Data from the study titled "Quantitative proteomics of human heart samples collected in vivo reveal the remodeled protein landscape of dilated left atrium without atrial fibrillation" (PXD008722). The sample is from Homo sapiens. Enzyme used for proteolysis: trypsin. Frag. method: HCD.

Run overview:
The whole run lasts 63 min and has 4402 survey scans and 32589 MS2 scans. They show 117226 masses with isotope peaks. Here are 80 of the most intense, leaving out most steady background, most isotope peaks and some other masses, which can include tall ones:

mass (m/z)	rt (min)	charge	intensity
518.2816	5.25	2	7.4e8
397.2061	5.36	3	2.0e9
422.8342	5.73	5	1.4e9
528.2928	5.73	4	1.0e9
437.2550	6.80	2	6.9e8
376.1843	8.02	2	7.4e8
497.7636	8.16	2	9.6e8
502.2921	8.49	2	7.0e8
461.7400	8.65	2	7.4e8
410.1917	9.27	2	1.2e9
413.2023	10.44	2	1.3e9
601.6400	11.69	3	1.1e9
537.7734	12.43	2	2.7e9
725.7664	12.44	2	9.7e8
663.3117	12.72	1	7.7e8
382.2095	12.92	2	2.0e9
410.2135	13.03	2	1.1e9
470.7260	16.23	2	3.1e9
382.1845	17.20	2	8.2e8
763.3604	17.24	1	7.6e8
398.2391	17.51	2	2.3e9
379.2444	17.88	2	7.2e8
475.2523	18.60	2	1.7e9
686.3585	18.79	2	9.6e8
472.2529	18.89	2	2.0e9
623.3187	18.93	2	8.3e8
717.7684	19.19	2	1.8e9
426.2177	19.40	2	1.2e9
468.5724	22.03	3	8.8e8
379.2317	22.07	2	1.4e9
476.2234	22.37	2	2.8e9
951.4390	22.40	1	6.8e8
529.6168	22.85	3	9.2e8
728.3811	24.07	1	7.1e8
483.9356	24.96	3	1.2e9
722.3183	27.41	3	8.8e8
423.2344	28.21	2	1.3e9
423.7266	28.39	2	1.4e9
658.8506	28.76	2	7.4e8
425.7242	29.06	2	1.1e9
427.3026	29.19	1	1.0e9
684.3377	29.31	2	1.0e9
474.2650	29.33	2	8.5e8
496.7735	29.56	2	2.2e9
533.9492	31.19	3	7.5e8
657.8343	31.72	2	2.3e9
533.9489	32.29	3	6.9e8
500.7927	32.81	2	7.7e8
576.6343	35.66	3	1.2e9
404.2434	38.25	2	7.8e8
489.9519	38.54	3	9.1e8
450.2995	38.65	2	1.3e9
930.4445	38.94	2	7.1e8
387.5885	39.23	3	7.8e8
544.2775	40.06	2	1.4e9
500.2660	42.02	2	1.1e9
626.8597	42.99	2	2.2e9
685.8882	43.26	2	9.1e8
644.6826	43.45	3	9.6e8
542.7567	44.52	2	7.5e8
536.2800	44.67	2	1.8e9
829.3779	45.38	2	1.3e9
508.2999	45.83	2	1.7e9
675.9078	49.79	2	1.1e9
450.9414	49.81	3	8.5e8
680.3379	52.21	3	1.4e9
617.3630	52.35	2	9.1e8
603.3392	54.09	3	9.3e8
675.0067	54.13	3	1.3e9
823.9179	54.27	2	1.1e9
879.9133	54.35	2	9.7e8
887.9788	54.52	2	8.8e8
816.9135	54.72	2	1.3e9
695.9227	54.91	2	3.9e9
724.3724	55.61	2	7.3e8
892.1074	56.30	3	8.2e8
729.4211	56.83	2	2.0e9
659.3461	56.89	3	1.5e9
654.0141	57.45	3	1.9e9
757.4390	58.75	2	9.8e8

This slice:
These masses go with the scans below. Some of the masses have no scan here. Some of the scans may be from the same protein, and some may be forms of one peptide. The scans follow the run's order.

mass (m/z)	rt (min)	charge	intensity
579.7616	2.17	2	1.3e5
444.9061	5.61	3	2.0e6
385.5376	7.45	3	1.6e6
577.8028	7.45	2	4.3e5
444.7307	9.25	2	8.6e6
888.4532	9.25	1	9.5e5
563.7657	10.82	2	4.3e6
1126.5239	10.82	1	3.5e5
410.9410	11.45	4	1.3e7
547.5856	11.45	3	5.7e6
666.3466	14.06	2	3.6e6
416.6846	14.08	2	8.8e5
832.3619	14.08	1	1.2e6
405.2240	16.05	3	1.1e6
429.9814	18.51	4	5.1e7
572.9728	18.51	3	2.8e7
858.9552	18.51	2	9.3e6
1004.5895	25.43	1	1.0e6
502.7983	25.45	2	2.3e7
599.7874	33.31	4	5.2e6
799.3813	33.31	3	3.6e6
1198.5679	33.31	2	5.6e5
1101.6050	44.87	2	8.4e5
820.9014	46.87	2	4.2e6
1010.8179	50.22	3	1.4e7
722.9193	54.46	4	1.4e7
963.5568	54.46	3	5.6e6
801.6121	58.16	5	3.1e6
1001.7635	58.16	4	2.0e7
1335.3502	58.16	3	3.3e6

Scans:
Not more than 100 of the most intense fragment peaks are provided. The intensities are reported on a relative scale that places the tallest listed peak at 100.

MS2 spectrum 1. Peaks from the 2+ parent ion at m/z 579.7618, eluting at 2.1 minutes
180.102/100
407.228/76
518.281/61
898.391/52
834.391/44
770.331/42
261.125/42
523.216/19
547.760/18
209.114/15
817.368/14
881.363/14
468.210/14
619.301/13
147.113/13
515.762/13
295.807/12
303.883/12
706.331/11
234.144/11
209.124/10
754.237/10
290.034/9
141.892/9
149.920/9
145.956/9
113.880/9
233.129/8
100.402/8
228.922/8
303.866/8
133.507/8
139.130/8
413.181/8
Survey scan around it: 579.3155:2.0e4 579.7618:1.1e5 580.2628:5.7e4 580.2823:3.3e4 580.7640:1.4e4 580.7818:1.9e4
Labelled peaks: y1 147.113 | y2 234.144 | y4 468.210 | y7 770.331 | y8 898.391 | y9 2+ 523.216 | b2 261.125 | y6-CH4SO 619.301 | y7-CH4SO 706.331 | y8-CH4SO 834.391 | y8-NH3 881.363 | a2 233.129 | parent-CH4SO 2+ 547.760
ID: IM[Oxidation]QSSQSM[Oxidation]SK
Reliability: 99%
Could also be: none close
Source protein: Attractin (ATRN, O75882)

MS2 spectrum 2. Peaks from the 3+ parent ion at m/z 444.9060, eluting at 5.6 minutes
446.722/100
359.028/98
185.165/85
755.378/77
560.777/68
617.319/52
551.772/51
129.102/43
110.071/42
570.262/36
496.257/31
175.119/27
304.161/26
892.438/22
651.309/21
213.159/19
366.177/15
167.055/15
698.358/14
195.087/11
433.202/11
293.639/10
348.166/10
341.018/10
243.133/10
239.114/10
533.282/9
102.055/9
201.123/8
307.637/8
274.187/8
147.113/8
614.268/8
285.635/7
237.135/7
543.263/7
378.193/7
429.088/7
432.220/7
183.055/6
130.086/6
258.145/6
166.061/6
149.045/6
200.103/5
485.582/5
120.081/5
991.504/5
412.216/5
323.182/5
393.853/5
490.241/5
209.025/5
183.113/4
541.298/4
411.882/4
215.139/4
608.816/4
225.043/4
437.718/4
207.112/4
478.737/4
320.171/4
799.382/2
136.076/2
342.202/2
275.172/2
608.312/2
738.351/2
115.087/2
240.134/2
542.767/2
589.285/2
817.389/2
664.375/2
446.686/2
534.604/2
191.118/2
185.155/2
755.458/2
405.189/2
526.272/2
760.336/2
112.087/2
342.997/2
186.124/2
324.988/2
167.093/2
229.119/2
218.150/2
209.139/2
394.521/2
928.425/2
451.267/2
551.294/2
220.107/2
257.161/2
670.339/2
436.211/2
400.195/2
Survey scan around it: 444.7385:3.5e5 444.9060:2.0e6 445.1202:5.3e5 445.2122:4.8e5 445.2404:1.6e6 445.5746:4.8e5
Labelled peaks: y1 175.119 | y2 304.161 | y3 433.202 | y4 570.262 | y4 2+ 285.635 | y5 698.358 | y6 755.378 | y6 2+ 378.193 | y7 892.438 | y7 2+ 446.722 | y8 991.504 | y8 2+ 496.257 | y9 2+ 560.777 | y10 2+ 617.319 | y10 3+ 411.882 | b2 213.159 | b3 342.202 | y6-NH3 738.351 | y7-H2O 2+ 437.718 | y9-H2O 2+ 551.772 | y10-H2O 2+ 608.312 | a2 185.165 | int(HG-CO) 167.093 | int(GK) 186.124 | int(HG) 195.087 | int(EV-CO) 201.123 | int(VH-CO) 209.139 | int(IE-CO) 215.139 | int(EV) 229.119 | int(VH) 237.135 | int(IE) 243.133 | int(HGK) 323.182 | int(EVH-H2O) 348.166 | int(EVH) 366.177 | imm E 102.055 | imm H 110.071 | imm R-NH3 112.087 | y10 3+ M+1 412.216
ID: VIEVHGKHEER
Reliability: 99%
Could also be: none close
Source protein: Alpha-crystallin B chain (CRYAB, P02511)

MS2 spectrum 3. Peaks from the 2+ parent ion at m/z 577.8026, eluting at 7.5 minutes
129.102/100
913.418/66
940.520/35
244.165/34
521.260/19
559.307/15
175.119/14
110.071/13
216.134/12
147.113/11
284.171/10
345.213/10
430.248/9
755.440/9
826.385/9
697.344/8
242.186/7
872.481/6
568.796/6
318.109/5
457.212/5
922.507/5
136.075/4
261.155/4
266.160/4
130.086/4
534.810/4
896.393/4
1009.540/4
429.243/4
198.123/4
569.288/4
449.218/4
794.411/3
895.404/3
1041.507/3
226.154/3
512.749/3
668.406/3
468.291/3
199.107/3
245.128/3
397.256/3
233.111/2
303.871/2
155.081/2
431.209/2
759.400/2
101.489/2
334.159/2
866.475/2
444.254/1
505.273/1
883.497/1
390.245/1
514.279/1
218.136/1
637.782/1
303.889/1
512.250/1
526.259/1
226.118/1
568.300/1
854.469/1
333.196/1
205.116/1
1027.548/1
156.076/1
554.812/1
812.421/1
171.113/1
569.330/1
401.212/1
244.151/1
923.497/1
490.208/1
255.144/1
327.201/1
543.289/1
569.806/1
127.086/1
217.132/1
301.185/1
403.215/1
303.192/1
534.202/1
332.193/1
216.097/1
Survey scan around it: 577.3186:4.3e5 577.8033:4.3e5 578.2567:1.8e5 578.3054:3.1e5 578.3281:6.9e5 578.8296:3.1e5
Labelled peaks: y1 175.119 | y3 390.245 | y5 697.344 | y6 826.385 | y7 913.418 | y7 2+ 457.212 | y8 1041.507 | y8 2+ 521.260 | b2 242.186 | y7-H2O 895.404 | y7-NH3 896.393 | y8-H2O 2+ 512.250 | y8-NH3 2+ 512.749 | parent-H2O 2+ 568.796 | parent-NH3 2+ 569.288
ID: LKSEC[Carbamidomethyl]FSKR
Reliability: 99%
Could also be: none close
Source protein: Attractin (ATRN, O75882)
Another precursor seems to contribute: SKGQSSLALHK (2+), giving y1 147.113 | b2 216.134 | y2 284.171 | y3 397.256 | b4 401.212 | y4 468.291 | y6 668.406 | y7 755.440 | b8 759.400 | b9 872.481 | y8 883.497 | y9 940.520 | b10 1009.540

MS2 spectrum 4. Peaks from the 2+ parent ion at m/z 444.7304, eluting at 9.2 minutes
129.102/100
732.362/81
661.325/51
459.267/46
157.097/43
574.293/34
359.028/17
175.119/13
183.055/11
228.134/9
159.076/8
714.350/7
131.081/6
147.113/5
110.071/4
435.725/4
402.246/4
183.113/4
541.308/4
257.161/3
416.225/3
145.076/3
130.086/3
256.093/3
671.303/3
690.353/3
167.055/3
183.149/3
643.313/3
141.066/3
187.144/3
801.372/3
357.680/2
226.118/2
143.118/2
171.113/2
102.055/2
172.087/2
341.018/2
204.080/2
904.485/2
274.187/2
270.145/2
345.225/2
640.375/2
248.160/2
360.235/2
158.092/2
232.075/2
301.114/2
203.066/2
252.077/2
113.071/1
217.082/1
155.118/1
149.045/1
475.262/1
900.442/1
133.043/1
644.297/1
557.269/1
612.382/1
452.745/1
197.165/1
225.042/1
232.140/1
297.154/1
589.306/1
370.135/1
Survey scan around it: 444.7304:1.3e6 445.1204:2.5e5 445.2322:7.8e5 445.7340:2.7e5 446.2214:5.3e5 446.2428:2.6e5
Labelled peaks: y1 175.119 | y2 274.187 | y3 345.225 | y4 402.246 | y5 459.267 | y6 574.293 | y7 661.325 | y8 732.362 | b2 157.097 | b3 228.134 | y1-NH3 158.092 | y2-NH3 257.161 | y6-NH3 557.269 | y7-H2O 643.313 | y7-NH3 644.297 | y8-H2O 2+ 357.680 | b4-H2O 297.154 | a2 129.102 | parent-H2O 2+ 435.725 | int(AS-CO) 131.081 | int(AS-H2O) 141.066 | int(VA-CO) 143.118 | int(AS) 159.076 | int(VA) 171.113 | int(SD) 203.066 | int(DGGA) 301.114
ID: GVASDGGAVR
Reliability: 99%
Could also be: none close
Source protein: KN motif and ankyrin repeat domain-containing protein 3 (KANK3, Q6NY19)
Another precursor seems to contribute: ANKITITNDKGR (3+), giving y2 232.140 | y3 360.235 | y4 475.262 | y5 589.306 | y6 690.353 | y8 904.485

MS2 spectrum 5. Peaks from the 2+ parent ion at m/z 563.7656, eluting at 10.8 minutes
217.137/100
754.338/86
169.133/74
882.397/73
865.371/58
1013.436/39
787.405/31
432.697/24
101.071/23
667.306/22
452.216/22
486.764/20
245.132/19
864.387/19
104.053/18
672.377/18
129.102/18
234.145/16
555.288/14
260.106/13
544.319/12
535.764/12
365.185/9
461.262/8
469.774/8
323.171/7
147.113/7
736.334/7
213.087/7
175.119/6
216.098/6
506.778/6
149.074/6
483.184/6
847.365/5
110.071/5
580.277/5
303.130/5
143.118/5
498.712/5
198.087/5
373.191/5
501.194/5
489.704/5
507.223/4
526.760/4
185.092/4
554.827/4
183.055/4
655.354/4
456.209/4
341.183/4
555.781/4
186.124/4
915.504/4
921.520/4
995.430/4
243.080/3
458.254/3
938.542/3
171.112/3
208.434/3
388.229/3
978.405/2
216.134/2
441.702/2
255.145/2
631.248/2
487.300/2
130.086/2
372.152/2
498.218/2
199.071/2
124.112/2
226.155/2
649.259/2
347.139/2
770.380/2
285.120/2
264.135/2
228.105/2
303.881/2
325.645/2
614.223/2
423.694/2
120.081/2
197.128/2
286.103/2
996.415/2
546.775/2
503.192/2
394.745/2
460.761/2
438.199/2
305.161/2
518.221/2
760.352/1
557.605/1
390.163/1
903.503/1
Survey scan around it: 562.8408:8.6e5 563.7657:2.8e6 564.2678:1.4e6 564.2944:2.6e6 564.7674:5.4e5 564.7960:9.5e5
Compared with scan 1, this peptide measures about 31.99 Da lighter. Recurring here: that scan's y1 and y2. Moved by the same mass, divided by the ion's charge: that scan's y9 2+ to 507.223.
Labelled peaks: y1 147.113 | y2 234.145 | y3 365.185 | y4 452.216 | y5 580.277 | y6 667.306 | y7 754.338 | y8 882.397 | y8 2+ 441.702 | y9 1013.436 | y9 2+ 507.223 | b2 245.132 | b3 373.191 | y1-H2O 129.102 | y1-NH3 130.086 | y2-H2O 216.134 | y6-NH3 2+ 325.645 | y7-H2O 736.334 | y8-H2O 864.387 | y8-NH3 865.371 | y8-H2O 2+ 432.697 | y9-H2O 995.430 | y9-NH3 996.415 | y9-H2O 2+ 498.218 | y9-NH3 2+ 498.712 | a2 217.137 | int(QS-H2O) 198.087 | int(QS) 216.098 | int(MQ) 260.106 | int(QSS-H2O) 285.120 | int(QSS) 303.130 | int(MQS) 347.139 | int(SSQS) 390.163 | imm Q 101.071 | imm M 104.053
ID: IMQSSQSMSK
Reliability: 99%
Could also be: none close
Source protein: Attractin (ATRN, O75882)

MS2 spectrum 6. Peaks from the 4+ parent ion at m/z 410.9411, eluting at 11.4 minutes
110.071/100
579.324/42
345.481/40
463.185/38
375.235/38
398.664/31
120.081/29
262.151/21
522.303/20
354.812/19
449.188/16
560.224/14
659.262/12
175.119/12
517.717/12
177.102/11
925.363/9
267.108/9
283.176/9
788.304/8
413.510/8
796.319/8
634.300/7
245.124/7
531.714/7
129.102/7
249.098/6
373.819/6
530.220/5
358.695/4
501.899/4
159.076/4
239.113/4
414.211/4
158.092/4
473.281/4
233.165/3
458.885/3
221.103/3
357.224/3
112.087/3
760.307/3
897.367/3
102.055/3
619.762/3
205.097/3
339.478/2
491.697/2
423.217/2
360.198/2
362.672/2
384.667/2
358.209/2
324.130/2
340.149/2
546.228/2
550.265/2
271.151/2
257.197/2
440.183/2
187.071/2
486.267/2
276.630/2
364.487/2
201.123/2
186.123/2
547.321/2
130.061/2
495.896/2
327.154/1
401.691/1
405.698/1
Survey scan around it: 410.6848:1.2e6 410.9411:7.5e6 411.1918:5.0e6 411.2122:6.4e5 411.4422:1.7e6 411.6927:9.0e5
Labelled peaks: y1 175.119 | y2 262.151 | y3 375.235 | y4 522.303 | y5 579.324 | y6 2+ 358.695 | y7 2+ 423.217 | y11 3+ 458.885 | y12 3+ 501.899 | b2 267.108 | b4 2+ 276.630 | b6 796.319 | b6 2+ 398.664 | b7 925.363 | b7 2+ 463.185 | b8 2+ 531.714 | b8 3+ 354.812 | b9 2+ 560.224 | b9 3+ 373.819 | y1-NH3 158.092 | y2-NH3 245.124 | y3-H2O 357.224 | y3-NH3 358.209 | y7-H2O 2+ 414.211 | b2-H2O 249.098 | a2 239.113 | a7 897.367 | int(GF-CO) 177.102 | int(IS) 201.123 | int(GF) 205.097 | int(EHG) 324.130 | int(ERQ[Deamidated]D) 530.220 | imm E 102.055 | imm H 110.071 | imm R-NH3 112.087 | imm F 120.081
ID: HEERQ[Deamidated]DEHGFISR
Reliability: 95%
Could also be: none close
Source protein: Alpha-crystallin B chain (CRYAB, P02511)

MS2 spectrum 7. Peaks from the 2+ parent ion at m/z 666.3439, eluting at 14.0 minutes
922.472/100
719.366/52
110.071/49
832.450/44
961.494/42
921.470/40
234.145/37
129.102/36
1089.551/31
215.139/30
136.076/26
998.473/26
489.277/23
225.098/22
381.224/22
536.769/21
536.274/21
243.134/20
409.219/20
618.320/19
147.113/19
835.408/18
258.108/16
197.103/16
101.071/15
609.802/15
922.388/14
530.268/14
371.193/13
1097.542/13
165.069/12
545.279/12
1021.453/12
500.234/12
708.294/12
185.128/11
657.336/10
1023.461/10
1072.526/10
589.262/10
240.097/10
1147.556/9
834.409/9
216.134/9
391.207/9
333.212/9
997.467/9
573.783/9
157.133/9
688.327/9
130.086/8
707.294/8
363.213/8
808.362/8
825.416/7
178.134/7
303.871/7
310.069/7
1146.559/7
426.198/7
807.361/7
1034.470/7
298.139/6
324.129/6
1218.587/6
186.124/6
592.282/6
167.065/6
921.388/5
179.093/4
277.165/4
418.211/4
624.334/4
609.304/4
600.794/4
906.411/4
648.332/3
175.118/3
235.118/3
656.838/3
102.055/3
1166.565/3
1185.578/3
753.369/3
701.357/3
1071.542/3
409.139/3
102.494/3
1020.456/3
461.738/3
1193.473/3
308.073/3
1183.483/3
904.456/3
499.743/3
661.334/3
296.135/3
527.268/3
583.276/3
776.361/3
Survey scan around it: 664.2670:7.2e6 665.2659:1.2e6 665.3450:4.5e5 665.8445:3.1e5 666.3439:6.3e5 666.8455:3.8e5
Labelled peaks: y1 147.113 | y4 489.277 | y5 618.320 | y6 719.366 | y7 832.450 | y8 961.494 | y9 1089.551 | y9 2+ 545.279 | y10 1218.587 | y10 2+ 609.802 | b2 243.134 | b3 371.193 | b4 500.234 | b10 1185.578 | y1-H2O 129.102 | y1-NH3 130.086 | y6-H2O 701.357 | y9-H2O 1071.542 | y9-NH3 1072.526 | y9-H2O 2+ 536.274 | y9-NH3 2+ 536.769 | y10-H2O 2+ 600.794 | a2 215.139 | parent-H2O 2+ 657.336 | imm Q 101.071 | imm E 102.055
ID: LEQELTEGREK
Reliability: 99%
Could also be: none close
Source protein: Tripartite motif-containing protein 26 (TRIM26, Q12899)

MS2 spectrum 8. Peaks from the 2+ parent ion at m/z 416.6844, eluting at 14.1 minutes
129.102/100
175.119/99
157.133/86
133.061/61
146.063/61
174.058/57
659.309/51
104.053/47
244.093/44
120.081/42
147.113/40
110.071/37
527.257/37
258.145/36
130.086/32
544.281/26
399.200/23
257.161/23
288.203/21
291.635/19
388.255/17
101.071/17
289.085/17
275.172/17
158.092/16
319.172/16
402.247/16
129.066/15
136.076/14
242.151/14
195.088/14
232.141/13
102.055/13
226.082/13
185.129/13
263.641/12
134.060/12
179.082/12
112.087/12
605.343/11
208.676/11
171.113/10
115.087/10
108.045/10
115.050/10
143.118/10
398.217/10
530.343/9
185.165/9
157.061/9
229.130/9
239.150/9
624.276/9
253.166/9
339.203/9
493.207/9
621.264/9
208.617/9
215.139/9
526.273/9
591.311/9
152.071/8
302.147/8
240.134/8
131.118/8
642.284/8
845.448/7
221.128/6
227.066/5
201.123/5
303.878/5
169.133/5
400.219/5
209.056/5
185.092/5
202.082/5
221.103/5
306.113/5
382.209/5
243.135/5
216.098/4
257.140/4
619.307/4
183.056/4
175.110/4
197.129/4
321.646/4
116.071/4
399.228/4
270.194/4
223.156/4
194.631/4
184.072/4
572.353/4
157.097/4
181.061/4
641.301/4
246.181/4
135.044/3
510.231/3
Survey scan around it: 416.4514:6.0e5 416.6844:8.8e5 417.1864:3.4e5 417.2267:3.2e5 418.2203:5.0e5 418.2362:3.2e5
Labelled peaks: y1 175.119 | y2 232.141 | y3 319.172 | y4 2+ 208.617 | y5 544.281 | y6 659.309 | b1 174.058 | b2 289.085 | y1-NH3 158.092 | y3-NH3 302.147 | y4-H2O 398.217 | y4-NH3 399.200 | y5-H2O 526.273 | y5-NH3 527.257 | y5-H2O 2+ 263.641 | y6-H2O 641.301 | y6-NH3 642.284 | y6-NH3 2+ 321.646 | a1 146.063 | imm Q 101.071 | imm M 104.053 | imm R-NH3 112.087
ID: [Acetyl]-MDQPSGR
Reliability: 99%
Could also be: none close
Source protein: Tubulin-specific chaperone cofactor E-like protein (TBCEL, Q5QJ74)

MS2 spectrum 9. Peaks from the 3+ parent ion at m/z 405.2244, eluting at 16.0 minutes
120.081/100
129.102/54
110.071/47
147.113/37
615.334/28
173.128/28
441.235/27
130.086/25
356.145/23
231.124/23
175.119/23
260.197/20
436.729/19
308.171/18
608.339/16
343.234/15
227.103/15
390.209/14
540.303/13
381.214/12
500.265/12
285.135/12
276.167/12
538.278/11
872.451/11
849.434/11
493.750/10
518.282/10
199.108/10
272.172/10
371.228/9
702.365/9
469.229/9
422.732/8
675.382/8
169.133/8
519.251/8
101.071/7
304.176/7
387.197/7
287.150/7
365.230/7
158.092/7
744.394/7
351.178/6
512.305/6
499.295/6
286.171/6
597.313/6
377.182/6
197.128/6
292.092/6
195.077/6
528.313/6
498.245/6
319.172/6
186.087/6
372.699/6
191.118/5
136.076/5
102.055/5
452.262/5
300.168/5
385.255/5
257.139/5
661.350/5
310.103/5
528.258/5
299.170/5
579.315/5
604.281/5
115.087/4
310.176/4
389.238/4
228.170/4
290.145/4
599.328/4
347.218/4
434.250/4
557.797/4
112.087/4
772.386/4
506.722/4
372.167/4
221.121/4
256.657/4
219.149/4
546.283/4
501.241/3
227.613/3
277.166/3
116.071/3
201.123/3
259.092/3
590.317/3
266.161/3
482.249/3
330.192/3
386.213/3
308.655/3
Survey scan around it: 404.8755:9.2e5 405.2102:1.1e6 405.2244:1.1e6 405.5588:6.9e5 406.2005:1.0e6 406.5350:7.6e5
Labelled peaks: y1 147.113 | y2 260.197 | y3 389.238 | y4 518.282 | y5 615.334 | y5 2+ 308.171 | y6 702.365 | y7 849.434 | y8 2+ 493.750 | y9 2+ 557.797 | b2 228.170 | b3 365.230 | b5 599.328 | b5 2+ 300.168 | y1-H2O 129.102 | y1-NH3 130.086 | y3-H2O 371.228 | b3-H2O 347.218 | int(PEE) 356.145 | int(HFS) 372.167 | int(PEEL) 469.229 | int(KHFS) 500.265 | imm E 102.055 | imm H 110.071 | imm F 120.081
ID: VKHFSPEELK
Reliability: 99%
Could also be: none close
Source protein: Alpha-crystallin B chain (CRYAB, P02511)

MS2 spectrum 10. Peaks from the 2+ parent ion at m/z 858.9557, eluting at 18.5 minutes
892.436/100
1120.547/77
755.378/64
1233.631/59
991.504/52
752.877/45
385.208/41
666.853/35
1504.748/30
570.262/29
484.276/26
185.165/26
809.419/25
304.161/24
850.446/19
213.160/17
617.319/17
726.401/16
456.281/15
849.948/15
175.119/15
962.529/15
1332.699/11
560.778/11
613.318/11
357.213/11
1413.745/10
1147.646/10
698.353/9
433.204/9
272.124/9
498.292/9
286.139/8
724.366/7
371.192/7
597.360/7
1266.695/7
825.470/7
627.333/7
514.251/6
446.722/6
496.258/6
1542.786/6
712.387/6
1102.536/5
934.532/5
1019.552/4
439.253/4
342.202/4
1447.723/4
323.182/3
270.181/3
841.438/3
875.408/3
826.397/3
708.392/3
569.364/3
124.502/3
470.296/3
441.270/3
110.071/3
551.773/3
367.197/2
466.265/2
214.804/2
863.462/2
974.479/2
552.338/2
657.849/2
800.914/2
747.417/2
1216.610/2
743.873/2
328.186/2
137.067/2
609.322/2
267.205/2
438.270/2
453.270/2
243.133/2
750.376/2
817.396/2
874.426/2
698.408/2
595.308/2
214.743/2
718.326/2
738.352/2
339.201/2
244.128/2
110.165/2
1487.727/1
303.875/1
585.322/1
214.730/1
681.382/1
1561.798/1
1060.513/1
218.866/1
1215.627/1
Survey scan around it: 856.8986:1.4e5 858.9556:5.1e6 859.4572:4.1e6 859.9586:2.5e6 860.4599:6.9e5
Against scan 2, this peptide measures about 384.20 Da heavier. Shared peaks include that scan's y5, y6, y7, y7 2+, y8, y8 2+, y9 2+ and y10 2+. Moved by the same mass: that scan's b3 to 726.401 (b7 here).
Labelled peaks: y1 175.119 | y2 304.161 | y3 433.204 | y4 570.262 | y5 698.353 | y6 755.378 | y7 892.436 | y7 2+ 446.722 | y8 991.504 | y8 2+ 496.258 | y9 1120.547 | y9 2+ 560.778 | y10 1233.631 | y10 2+ 617.319 | y11 1332.699 | y11 2+ 666.853 | y12 1447.723 | y12 2+ 724.366 | y13 1504.748 | y13 2+ 752.877 | y14 2+ 809.419 | b2 213.160 | b3 270.181 | b4 385.208 | b5 484.276 | b6 597.360 | b7 726.401 | b8 825.470 | b9 962.529 | b10 1019.552 | b11 1147.646 | b13 1413.745 | b14 1542.786 | y6-NH3 738.352 | y7-H2O 874.426 | y7-NH3 875.408 | y8-NH3 974.479 | y9-H2O 1102.536 | y9-H2O 2+ 551.773 | y10-H2O 1215.627 | y10-NH3 1216.610 | y11-H2O 2+ 657.849 | y13-NH3 1487.727 | y13-H2O 2+ 743.873 | y14-NH3 2+ 800.914 | b4-H2O 367.197 | b5-H2O 466.265 | b7-H2O 708.392 | b12-H2O 1266.695 | a2 185.165 | a4 357.213 | a5 456.281 | a6 569.364 | a7 698.408 | a9 934.532 | parent-H2O 2+ 849.948 | parent-NH3 2+ 850.446 | int(IE) 243.133 | int(GDV) 272.124 | int(LGD) 286.139 | int(HGK) 323.182 | int(DVI) 328.186 | int(VIE) 342.202 | int(VIEV) 441.270 | imm H 110.071
ID: VLGDVIEVHGKHEER
Reliability: 99%
Could also be: none close
Source protein: Alpha-crystallin B chain (CRYAB, P02511)

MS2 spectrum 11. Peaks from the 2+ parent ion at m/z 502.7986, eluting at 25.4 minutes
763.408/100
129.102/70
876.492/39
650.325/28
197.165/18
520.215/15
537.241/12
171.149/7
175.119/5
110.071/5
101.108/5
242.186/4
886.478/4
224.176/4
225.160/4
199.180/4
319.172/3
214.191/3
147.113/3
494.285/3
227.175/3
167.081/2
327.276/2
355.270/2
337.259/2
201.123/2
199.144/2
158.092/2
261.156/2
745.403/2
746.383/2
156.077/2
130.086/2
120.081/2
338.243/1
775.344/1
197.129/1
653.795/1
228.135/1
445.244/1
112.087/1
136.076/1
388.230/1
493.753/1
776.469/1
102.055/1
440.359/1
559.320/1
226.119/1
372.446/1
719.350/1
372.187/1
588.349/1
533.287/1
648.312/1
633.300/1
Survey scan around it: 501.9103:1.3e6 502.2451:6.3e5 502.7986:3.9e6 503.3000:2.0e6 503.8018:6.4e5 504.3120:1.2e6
Labelled peaks: y1 175.119 | y3 319.172 | y4 537.241 | y5 650.325 | y6 763.408 | y7 876.492 | b2 242.186 | b3 355.270 | y1-NH3 158.092 | y4-NH3 520.215 | y5-NH3 633.300 | y6-H2O 745.403 | y6-NH3 746.383 | b2-H2O 224.176 | b2-NH3 225.160 | b3-H2O 337.259 | b3-NH3 338.243 | a1 101.108 | a2 214.191 | a3 327.276 | parent-NH3 2+ 494.285 | int(IL-CO) 199.180 | int(IL) 227.175 | int(LIW[Dioxidation]) 445.244 | imm R-NH3 112.087
ID: KILIW[Dioxidation]SGR
Reliability: 90%
Could also be: none close
Source protein: Protein FAM162A (FAM162A, Q96A26)

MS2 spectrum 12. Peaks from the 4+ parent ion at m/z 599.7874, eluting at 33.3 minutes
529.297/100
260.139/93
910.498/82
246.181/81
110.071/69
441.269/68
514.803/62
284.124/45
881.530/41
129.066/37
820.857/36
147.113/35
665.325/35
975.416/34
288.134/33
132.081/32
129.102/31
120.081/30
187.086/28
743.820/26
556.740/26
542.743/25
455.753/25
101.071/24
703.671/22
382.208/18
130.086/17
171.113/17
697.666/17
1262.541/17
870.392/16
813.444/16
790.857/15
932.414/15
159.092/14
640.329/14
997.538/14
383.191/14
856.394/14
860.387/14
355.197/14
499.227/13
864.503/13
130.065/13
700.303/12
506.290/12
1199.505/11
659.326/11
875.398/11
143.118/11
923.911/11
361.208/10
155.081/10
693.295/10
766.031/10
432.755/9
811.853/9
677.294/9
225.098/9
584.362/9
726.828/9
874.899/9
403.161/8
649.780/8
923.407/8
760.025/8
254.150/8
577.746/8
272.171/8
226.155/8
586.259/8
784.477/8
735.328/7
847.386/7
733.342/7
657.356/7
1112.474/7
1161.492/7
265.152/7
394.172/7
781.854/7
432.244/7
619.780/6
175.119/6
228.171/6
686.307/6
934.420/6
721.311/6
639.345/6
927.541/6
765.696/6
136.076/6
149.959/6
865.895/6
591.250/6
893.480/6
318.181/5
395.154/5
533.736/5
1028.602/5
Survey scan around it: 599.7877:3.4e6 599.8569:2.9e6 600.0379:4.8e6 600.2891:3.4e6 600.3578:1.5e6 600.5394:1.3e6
Labelled peaks: y1 147.113 | y2 246.181 | y3 361.208 | y4 432.244 | y5 529.297 | y5 2+ 265.152 | y6 657.356 | y8 813.444 | y9 910.498 | y9 2+ 455.753 | y10 997.538 | y18 3+ 665.325 | y19 3+ 703.671 | y20 3+ 765.696 | b2 288.134 | b3 403.161 | b10 1262.541 | b11 2+ 700.303 | b12 2+ 743.820 | b14 2+ 820.857 | b15 2+ 870.392 | b16 2+ 934.420 | y1-H2O 129.102 | y1-NH3 130.086 | y2-H2O 228.171 | y6-H2O 639.345 | y6-NH3 640.329 | y9-NH3 893.480 | b14-H2O 2+ 811.853 | a2 260.139 | int(PG) 155.081 | int(HS) 225.098 | int(PGV) 254.150 | int(PAD) 284.124 | int(PGVQ) 382.208 | int(PADV) 383.191 | imm Q 101.071 | imm H 110.071 | imm W 159.092 | y20 3+ M+1 766.031
ID: TWDWRETGTEHSPGVQPADVK
Reliability: 99%
Could also be: none close
Source protein: Mth938 domain-containing protein (AAMDC, Q9H7C9)

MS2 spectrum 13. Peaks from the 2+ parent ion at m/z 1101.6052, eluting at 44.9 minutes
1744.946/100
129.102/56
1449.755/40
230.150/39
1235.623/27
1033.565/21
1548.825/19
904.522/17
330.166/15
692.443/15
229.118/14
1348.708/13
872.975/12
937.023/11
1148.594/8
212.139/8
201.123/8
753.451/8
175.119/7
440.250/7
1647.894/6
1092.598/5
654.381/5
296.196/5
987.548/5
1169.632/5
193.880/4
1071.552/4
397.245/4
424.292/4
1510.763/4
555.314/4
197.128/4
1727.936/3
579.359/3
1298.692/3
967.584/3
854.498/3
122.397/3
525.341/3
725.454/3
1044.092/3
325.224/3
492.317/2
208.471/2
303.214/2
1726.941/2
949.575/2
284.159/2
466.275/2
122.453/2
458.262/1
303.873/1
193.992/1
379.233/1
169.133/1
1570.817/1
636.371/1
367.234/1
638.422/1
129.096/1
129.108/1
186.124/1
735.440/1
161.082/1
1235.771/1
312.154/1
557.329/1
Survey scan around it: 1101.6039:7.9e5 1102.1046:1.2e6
Labelled peaks: y1 175.119 | y2 303.214 | y3 466.275 | y4 579.359 | y5 692.443 | y7 904.522 | y8 1033.565 | y9 1148.594 | y10 1235.623 | y11 1348.708 | y12 1449.755 | y13 1548.825 | y14 1647.894 | y15 1744.946 | y15 2+ 872.975 | y16 2+ 937.023 | y17 2+ 987.548 | y18 2+ 1044.092 | b2 229.118 | b3 330.166 | b4 458.262 | b5 555.314 | b6 654.381 | b7 753.451 | b8 854.498 | b9 967.584 | b11 1169.632 | b12 1298.692 | b14 1510.763 | y15-H2O 1726.941 | b3-H2O 312.154 | b4-H2O 440.250 | b6-H2O 636.371 | b7-H2O 735.440 | b9-H2O 949.575 | a2 201.123 | a7 725.454 | parent-H2O 2+ 1092.598 | int(PV-CO) 169.133 | int(PV) 197.128 | int(TK-H2O) 212.139 | int(TK) 230.150 | int(PVV) 296.196 | int(KPV) 325.224 | int(PVVT) 397.245 | int(KPVV) 424.292 | y15-H2O M+1 1727.936
ID: DLTKPVVTISDEPDILYKR
Reliability: 99%
Could also be: none close
Source protein: Small ribosomal subunit protein uS10m (MRPS10, P82664)

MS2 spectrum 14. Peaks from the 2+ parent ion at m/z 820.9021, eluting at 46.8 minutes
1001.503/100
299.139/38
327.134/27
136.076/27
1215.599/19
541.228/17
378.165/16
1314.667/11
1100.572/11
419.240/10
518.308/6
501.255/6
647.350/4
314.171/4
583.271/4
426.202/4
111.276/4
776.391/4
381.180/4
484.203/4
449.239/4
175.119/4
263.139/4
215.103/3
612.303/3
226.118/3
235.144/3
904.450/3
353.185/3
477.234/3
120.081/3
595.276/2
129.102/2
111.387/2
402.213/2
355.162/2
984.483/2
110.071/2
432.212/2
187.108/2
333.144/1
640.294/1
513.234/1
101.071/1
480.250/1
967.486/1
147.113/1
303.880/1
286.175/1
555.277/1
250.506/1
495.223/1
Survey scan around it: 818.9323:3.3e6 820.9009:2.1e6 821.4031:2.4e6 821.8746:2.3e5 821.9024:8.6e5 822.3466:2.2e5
Labelled peaks: y1 175.119 | y3 419.240 | y4 518.308 | y5 647.350 | y6 776.391 | y7 904.450 | y8 1001.503 | y8 2+ 501.255 | y9 1100.572 | y10 1215.599 | y11 1314.667 | b2 327.134 | b3 426.202 | b4 541.228 | b5 640.294 | y3-NH3 402.213 | y8-NH3 984.483 | a2 299.139 | a4 513.234 | a5 612.303 | int(VD-CO) 187.108 | int(VD) 215.103 | int(PQ) 226.118 | int(YV-CO) 235.144 | int(YV) 263.139 | int(VDV) 314.171 | int(PQE) 355.162 | int(YVD) 378.165 | int(YVDV) 477.234 | int(PQEE) 484.203 | int(PQEEV) 583.271 | imm Q 101.071 | imm F 120.081 | imm Y 136.076
ID: YYVDVPQEEVPFR
Reliability: 99%
Could also be: none close
Source protein: Tubulin-specific chaperone cofactor E-like protein (TBCEL, Q5QJ74)

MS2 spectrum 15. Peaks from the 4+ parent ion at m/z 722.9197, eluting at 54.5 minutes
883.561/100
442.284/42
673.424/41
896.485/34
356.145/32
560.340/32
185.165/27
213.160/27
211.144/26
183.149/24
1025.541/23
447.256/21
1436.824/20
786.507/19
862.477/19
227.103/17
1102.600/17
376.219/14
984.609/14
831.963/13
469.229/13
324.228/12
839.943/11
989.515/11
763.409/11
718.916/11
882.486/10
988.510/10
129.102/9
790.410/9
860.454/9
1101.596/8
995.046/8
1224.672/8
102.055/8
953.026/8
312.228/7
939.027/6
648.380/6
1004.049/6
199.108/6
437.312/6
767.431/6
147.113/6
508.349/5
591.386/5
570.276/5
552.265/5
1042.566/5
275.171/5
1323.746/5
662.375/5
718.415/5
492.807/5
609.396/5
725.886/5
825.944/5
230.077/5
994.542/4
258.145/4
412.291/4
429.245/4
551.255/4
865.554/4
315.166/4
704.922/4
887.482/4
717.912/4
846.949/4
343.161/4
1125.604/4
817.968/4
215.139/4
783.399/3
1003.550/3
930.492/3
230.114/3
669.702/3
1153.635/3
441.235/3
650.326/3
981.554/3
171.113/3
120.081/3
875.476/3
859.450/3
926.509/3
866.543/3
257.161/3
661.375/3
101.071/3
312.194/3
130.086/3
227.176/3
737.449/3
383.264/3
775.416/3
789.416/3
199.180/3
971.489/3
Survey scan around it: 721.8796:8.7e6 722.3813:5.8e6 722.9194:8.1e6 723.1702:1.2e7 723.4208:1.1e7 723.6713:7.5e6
Labelled peaks: y1 147.113 | y2 275.171 | y3 376.219 | y4 447.256 | y5 560.340 | y6 673.424 | y7 786.507 | y8 883.561 | y8 2+ 442.284 | y9 984.609 | y9 2+ 492.807 | b2 213.160 | b3 312.228 | b4 383.264 | b6 648.380 | b7 763.409 | b8 862.477 | b9 1025.541 | b10 1153.635 | b12 1323.746 | b12 2+ 662.375 | b13 1436.824 | b13 2+ 718.916 | b15 2+ 831.963 | b16 2+ 896.485 | b17 2+ 953.026 | b18 2+ 1003.550 | y1-H2O 129.102 | y1-NH3 130.086 | y2-H2O 257.161 | y2-NH3 258.145 | y4-H2O 429.245 | y8-H2O 865.554 | y13-H2O 2+ 717.912 | b16-H2O 2+ 887.482 | b18-H2O 2+ 994.542 | b18-NH3 2+ 995.046 | a2 185.165 | parent-H2O 4+ 718.415 | int(VA) 171.113 | int(LP-CO) 183.149 | int(TP) 199.108 | int(LL-CO) 199.180 | int(LP) 211.144 | int(LT) 215.139 | int(PE) 227.103 | int(LL) 227.176 | int(TQ) 230.114 | int(LTP) 312.194 | int(LLP) 324.228 | int(PEE) 356.145 | int(KGLL) 412.291 | int(PLIL) 437.312 | int(ELTP) 441.235 | int(LPEE) 469.229 | int(PLILA) 508.349 | int(PEELT) 570.276 | int(PLILAT) 609.396 | imm Q 101.071 | imm E 102.055 | b18 2+ M+1 1004.049
ID: VLVAQHDVYKGLLPEELTPLILATQK
Reliability: 99%
Could also be: none close
Source protein: Electron transfer flavoprotein subunit alpha, mitochondrial (ETFA, P13804)

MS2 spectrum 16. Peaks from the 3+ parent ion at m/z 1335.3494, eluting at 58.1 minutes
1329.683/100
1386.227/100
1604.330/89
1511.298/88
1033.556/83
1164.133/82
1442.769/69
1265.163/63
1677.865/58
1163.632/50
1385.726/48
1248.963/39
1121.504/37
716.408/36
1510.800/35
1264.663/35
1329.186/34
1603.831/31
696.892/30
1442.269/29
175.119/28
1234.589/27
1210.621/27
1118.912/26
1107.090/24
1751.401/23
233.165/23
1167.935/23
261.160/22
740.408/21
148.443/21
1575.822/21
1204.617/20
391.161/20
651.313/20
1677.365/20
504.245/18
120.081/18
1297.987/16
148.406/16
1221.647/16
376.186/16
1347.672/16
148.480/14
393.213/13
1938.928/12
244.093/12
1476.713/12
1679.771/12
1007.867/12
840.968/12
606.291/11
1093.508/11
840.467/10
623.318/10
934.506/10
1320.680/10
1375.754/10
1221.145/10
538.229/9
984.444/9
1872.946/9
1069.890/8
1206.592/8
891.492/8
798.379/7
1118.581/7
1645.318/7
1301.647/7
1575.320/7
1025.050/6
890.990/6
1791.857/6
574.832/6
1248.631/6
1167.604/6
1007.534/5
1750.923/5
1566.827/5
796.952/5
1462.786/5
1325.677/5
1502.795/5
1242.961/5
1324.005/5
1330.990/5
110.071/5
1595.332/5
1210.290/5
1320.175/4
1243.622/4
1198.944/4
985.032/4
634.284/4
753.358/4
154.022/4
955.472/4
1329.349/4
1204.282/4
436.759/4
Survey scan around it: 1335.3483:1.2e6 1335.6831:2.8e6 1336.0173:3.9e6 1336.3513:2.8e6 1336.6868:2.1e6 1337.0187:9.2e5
Labelled peaks: y1 175.119 | y6 716.408 | y7 2+ 436.759 | y9 2+ 574.832 | y11 2+ 696.892 | y12 2+ 740.408 | y13 2+ 796.952 | y14 2+ 840.467 | y15 2+ 890.990 | y16 2+ 934.506 | y17 2+ 985.032 | y18 2+ 1033.556 | y19 2+ 1107.090 | y20 2+ 1163.632 | y21 2+ 1221.145 | y22 2+ 1264.663 | y23 2+ 1329.186 | y24 2+ 1385.726 | y25 2+ 1442.269 | y26 2+ 1510.800 | y27 2+ 1575.320 | y28 2+ 1603.831 | y29 2+ 1677.365 | y31 3+ 1210.290 | y32 3+ 1248.631 | b2 261.160 | b3 376.186 | b4 504.245 | b5 651.313 | b6 798.379 | b8 984.444 | b9 1121.504 | b10 1234.589 | b11 1347.672 | b12 1476.713 | b15 1791.857 | b16 1938.928 | y11-NH3 1375.754 | y12-NH3 1462.786 | y18-NH3 2+ 1025.050 | y23-H2O 2+ 1320.175 | y23-NH3 2+ 1320.680 | b5-NH3 634.284 | a2 233.165 | a5 623.318 | a9 1093.508 | a10 1206.592 | parent-H2O 3+ 1329.349 | parent-NH3 3+ 1329.683 | int(DQ) 244.093 | int(FDQ) 391.161 | int(FDQF) 538.229 | imm H 110.071 | imm F 120.081 | y14 2+ M+1 840.968 | y15 2+ M+1 891.492 | y20 2+ M+1 1164.133 | y21 2+ M+1 1221.647 | y22 2+ M+1 1265.163 | y24 2+ M+1 1386.227 | y25 2+ M+1 1442.769 | y26 2+ M+1 1511.298 | y27 2+ M+1 1575.822 | y28 2+ M+1 1604.330 | y29 2+ M+1 1677.865
ID: LFDQFFGEHLLESDLFPTSTSLSPFYLRPPSFLR
Reliability: 99%
Could also be: none close
Source protein: Alpha-crystallin B chain (CRYAB, P02511)

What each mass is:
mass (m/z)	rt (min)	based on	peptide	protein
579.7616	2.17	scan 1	IM[Oxidation]QSSQSM[Oxidation]SK	ATRN
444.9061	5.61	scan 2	VIEVHGKHEER	CRYAB
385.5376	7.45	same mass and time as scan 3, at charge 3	LKSEC[Carbamidomethyl]FSKR	ATRN
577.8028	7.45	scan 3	LKSEC[Carbamidomethyl]FSKR	ATRN
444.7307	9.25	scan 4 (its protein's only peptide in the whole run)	GVASDGGAVR	KANK3 (rests on one peptide)
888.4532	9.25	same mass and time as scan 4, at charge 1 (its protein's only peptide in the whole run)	GVASDGGAVR	KANK3 (rests on one peptide)
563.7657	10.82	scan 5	IMQSSQSMSK	ATRN
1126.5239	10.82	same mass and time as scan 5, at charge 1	IMQSSQSMSK	ATRN
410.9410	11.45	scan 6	HEERQ[Deamidated]DEHGFISR	CRYAB
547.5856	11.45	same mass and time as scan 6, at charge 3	HEERQ[Deamidated]DEHGFISR	CRYAB
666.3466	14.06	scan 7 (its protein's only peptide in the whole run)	LEQELTEGREK	TRIM26 (rests on one peptide)
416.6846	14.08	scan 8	[Acetyl]-MDQPSGR	TBCEL
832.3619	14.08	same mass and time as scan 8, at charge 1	[Acetyl]-MDQPSGR	TBCEL
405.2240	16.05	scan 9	VKHFSPEELK	CRYAB
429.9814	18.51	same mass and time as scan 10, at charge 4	VLGDVIEVHGKHEER	CRYAB
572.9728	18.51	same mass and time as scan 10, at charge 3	VLGDVIEVHGKHEER	CRYAB
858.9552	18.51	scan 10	VLGDVIEVHGKHEER	CRYAB
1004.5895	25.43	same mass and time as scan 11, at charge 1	KILIW[Dioxidation]SGR	FAM162A
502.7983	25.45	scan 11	KILIW[Dioxidation]SGR	FAM162A
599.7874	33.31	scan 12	TWDWRETGTEHSPGVQPADVK	AAMDC
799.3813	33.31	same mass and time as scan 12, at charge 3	TWDWRETGTEHSPGVQPADVK	AAMDC
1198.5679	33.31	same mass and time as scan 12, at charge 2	TWDWRETGTEHSPGVQPADVK	AAMDC
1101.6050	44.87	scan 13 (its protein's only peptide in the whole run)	DLTKPVVTISDEPDILYKR	MRPS10 (rests on one peptide)
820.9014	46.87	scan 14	YYVDVPQEEVPFR	TBCEL
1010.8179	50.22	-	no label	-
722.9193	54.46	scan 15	VLVAQHDVYKGLLPEELTPLILATQK	ETFA
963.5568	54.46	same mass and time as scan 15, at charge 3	VLVAQHDVYKGLLPEELTPLILATQK	ETFA
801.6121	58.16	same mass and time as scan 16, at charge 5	LFDQFFGEHLLESDLFPTSTSLSPFYLRPPSFLR	CRYAB
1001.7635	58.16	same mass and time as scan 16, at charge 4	LFDQFFGEHLLESDLFPTSTSLSPFYLRPPSFLR	CRYAB
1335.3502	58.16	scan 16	LFDQFFGEHLLESDLFPTSTSLSPFYLRPPSFLR	CRYAB

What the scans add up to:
- Scans 1, 3 and 5: 2 peptides of Attractin (ATRN, O75882). These scans cover residues 689-697 and 841-850 of its 1429 residues.
- Scans 2, 6, 9, 10 and 16: 5 peptides of Alpha-crystallin B chain (CRYAB, P02511). These scans cover residues 23-56, 81-90 and 93-116 of its 175 residues.
- Scans 8 and 14: 2 peptides of Tubulin-specific chaperone cofactor E-like protein (TBCEL, Q5QJ74). These scans cover residues 1-7 and 307-319 of its 424 residues.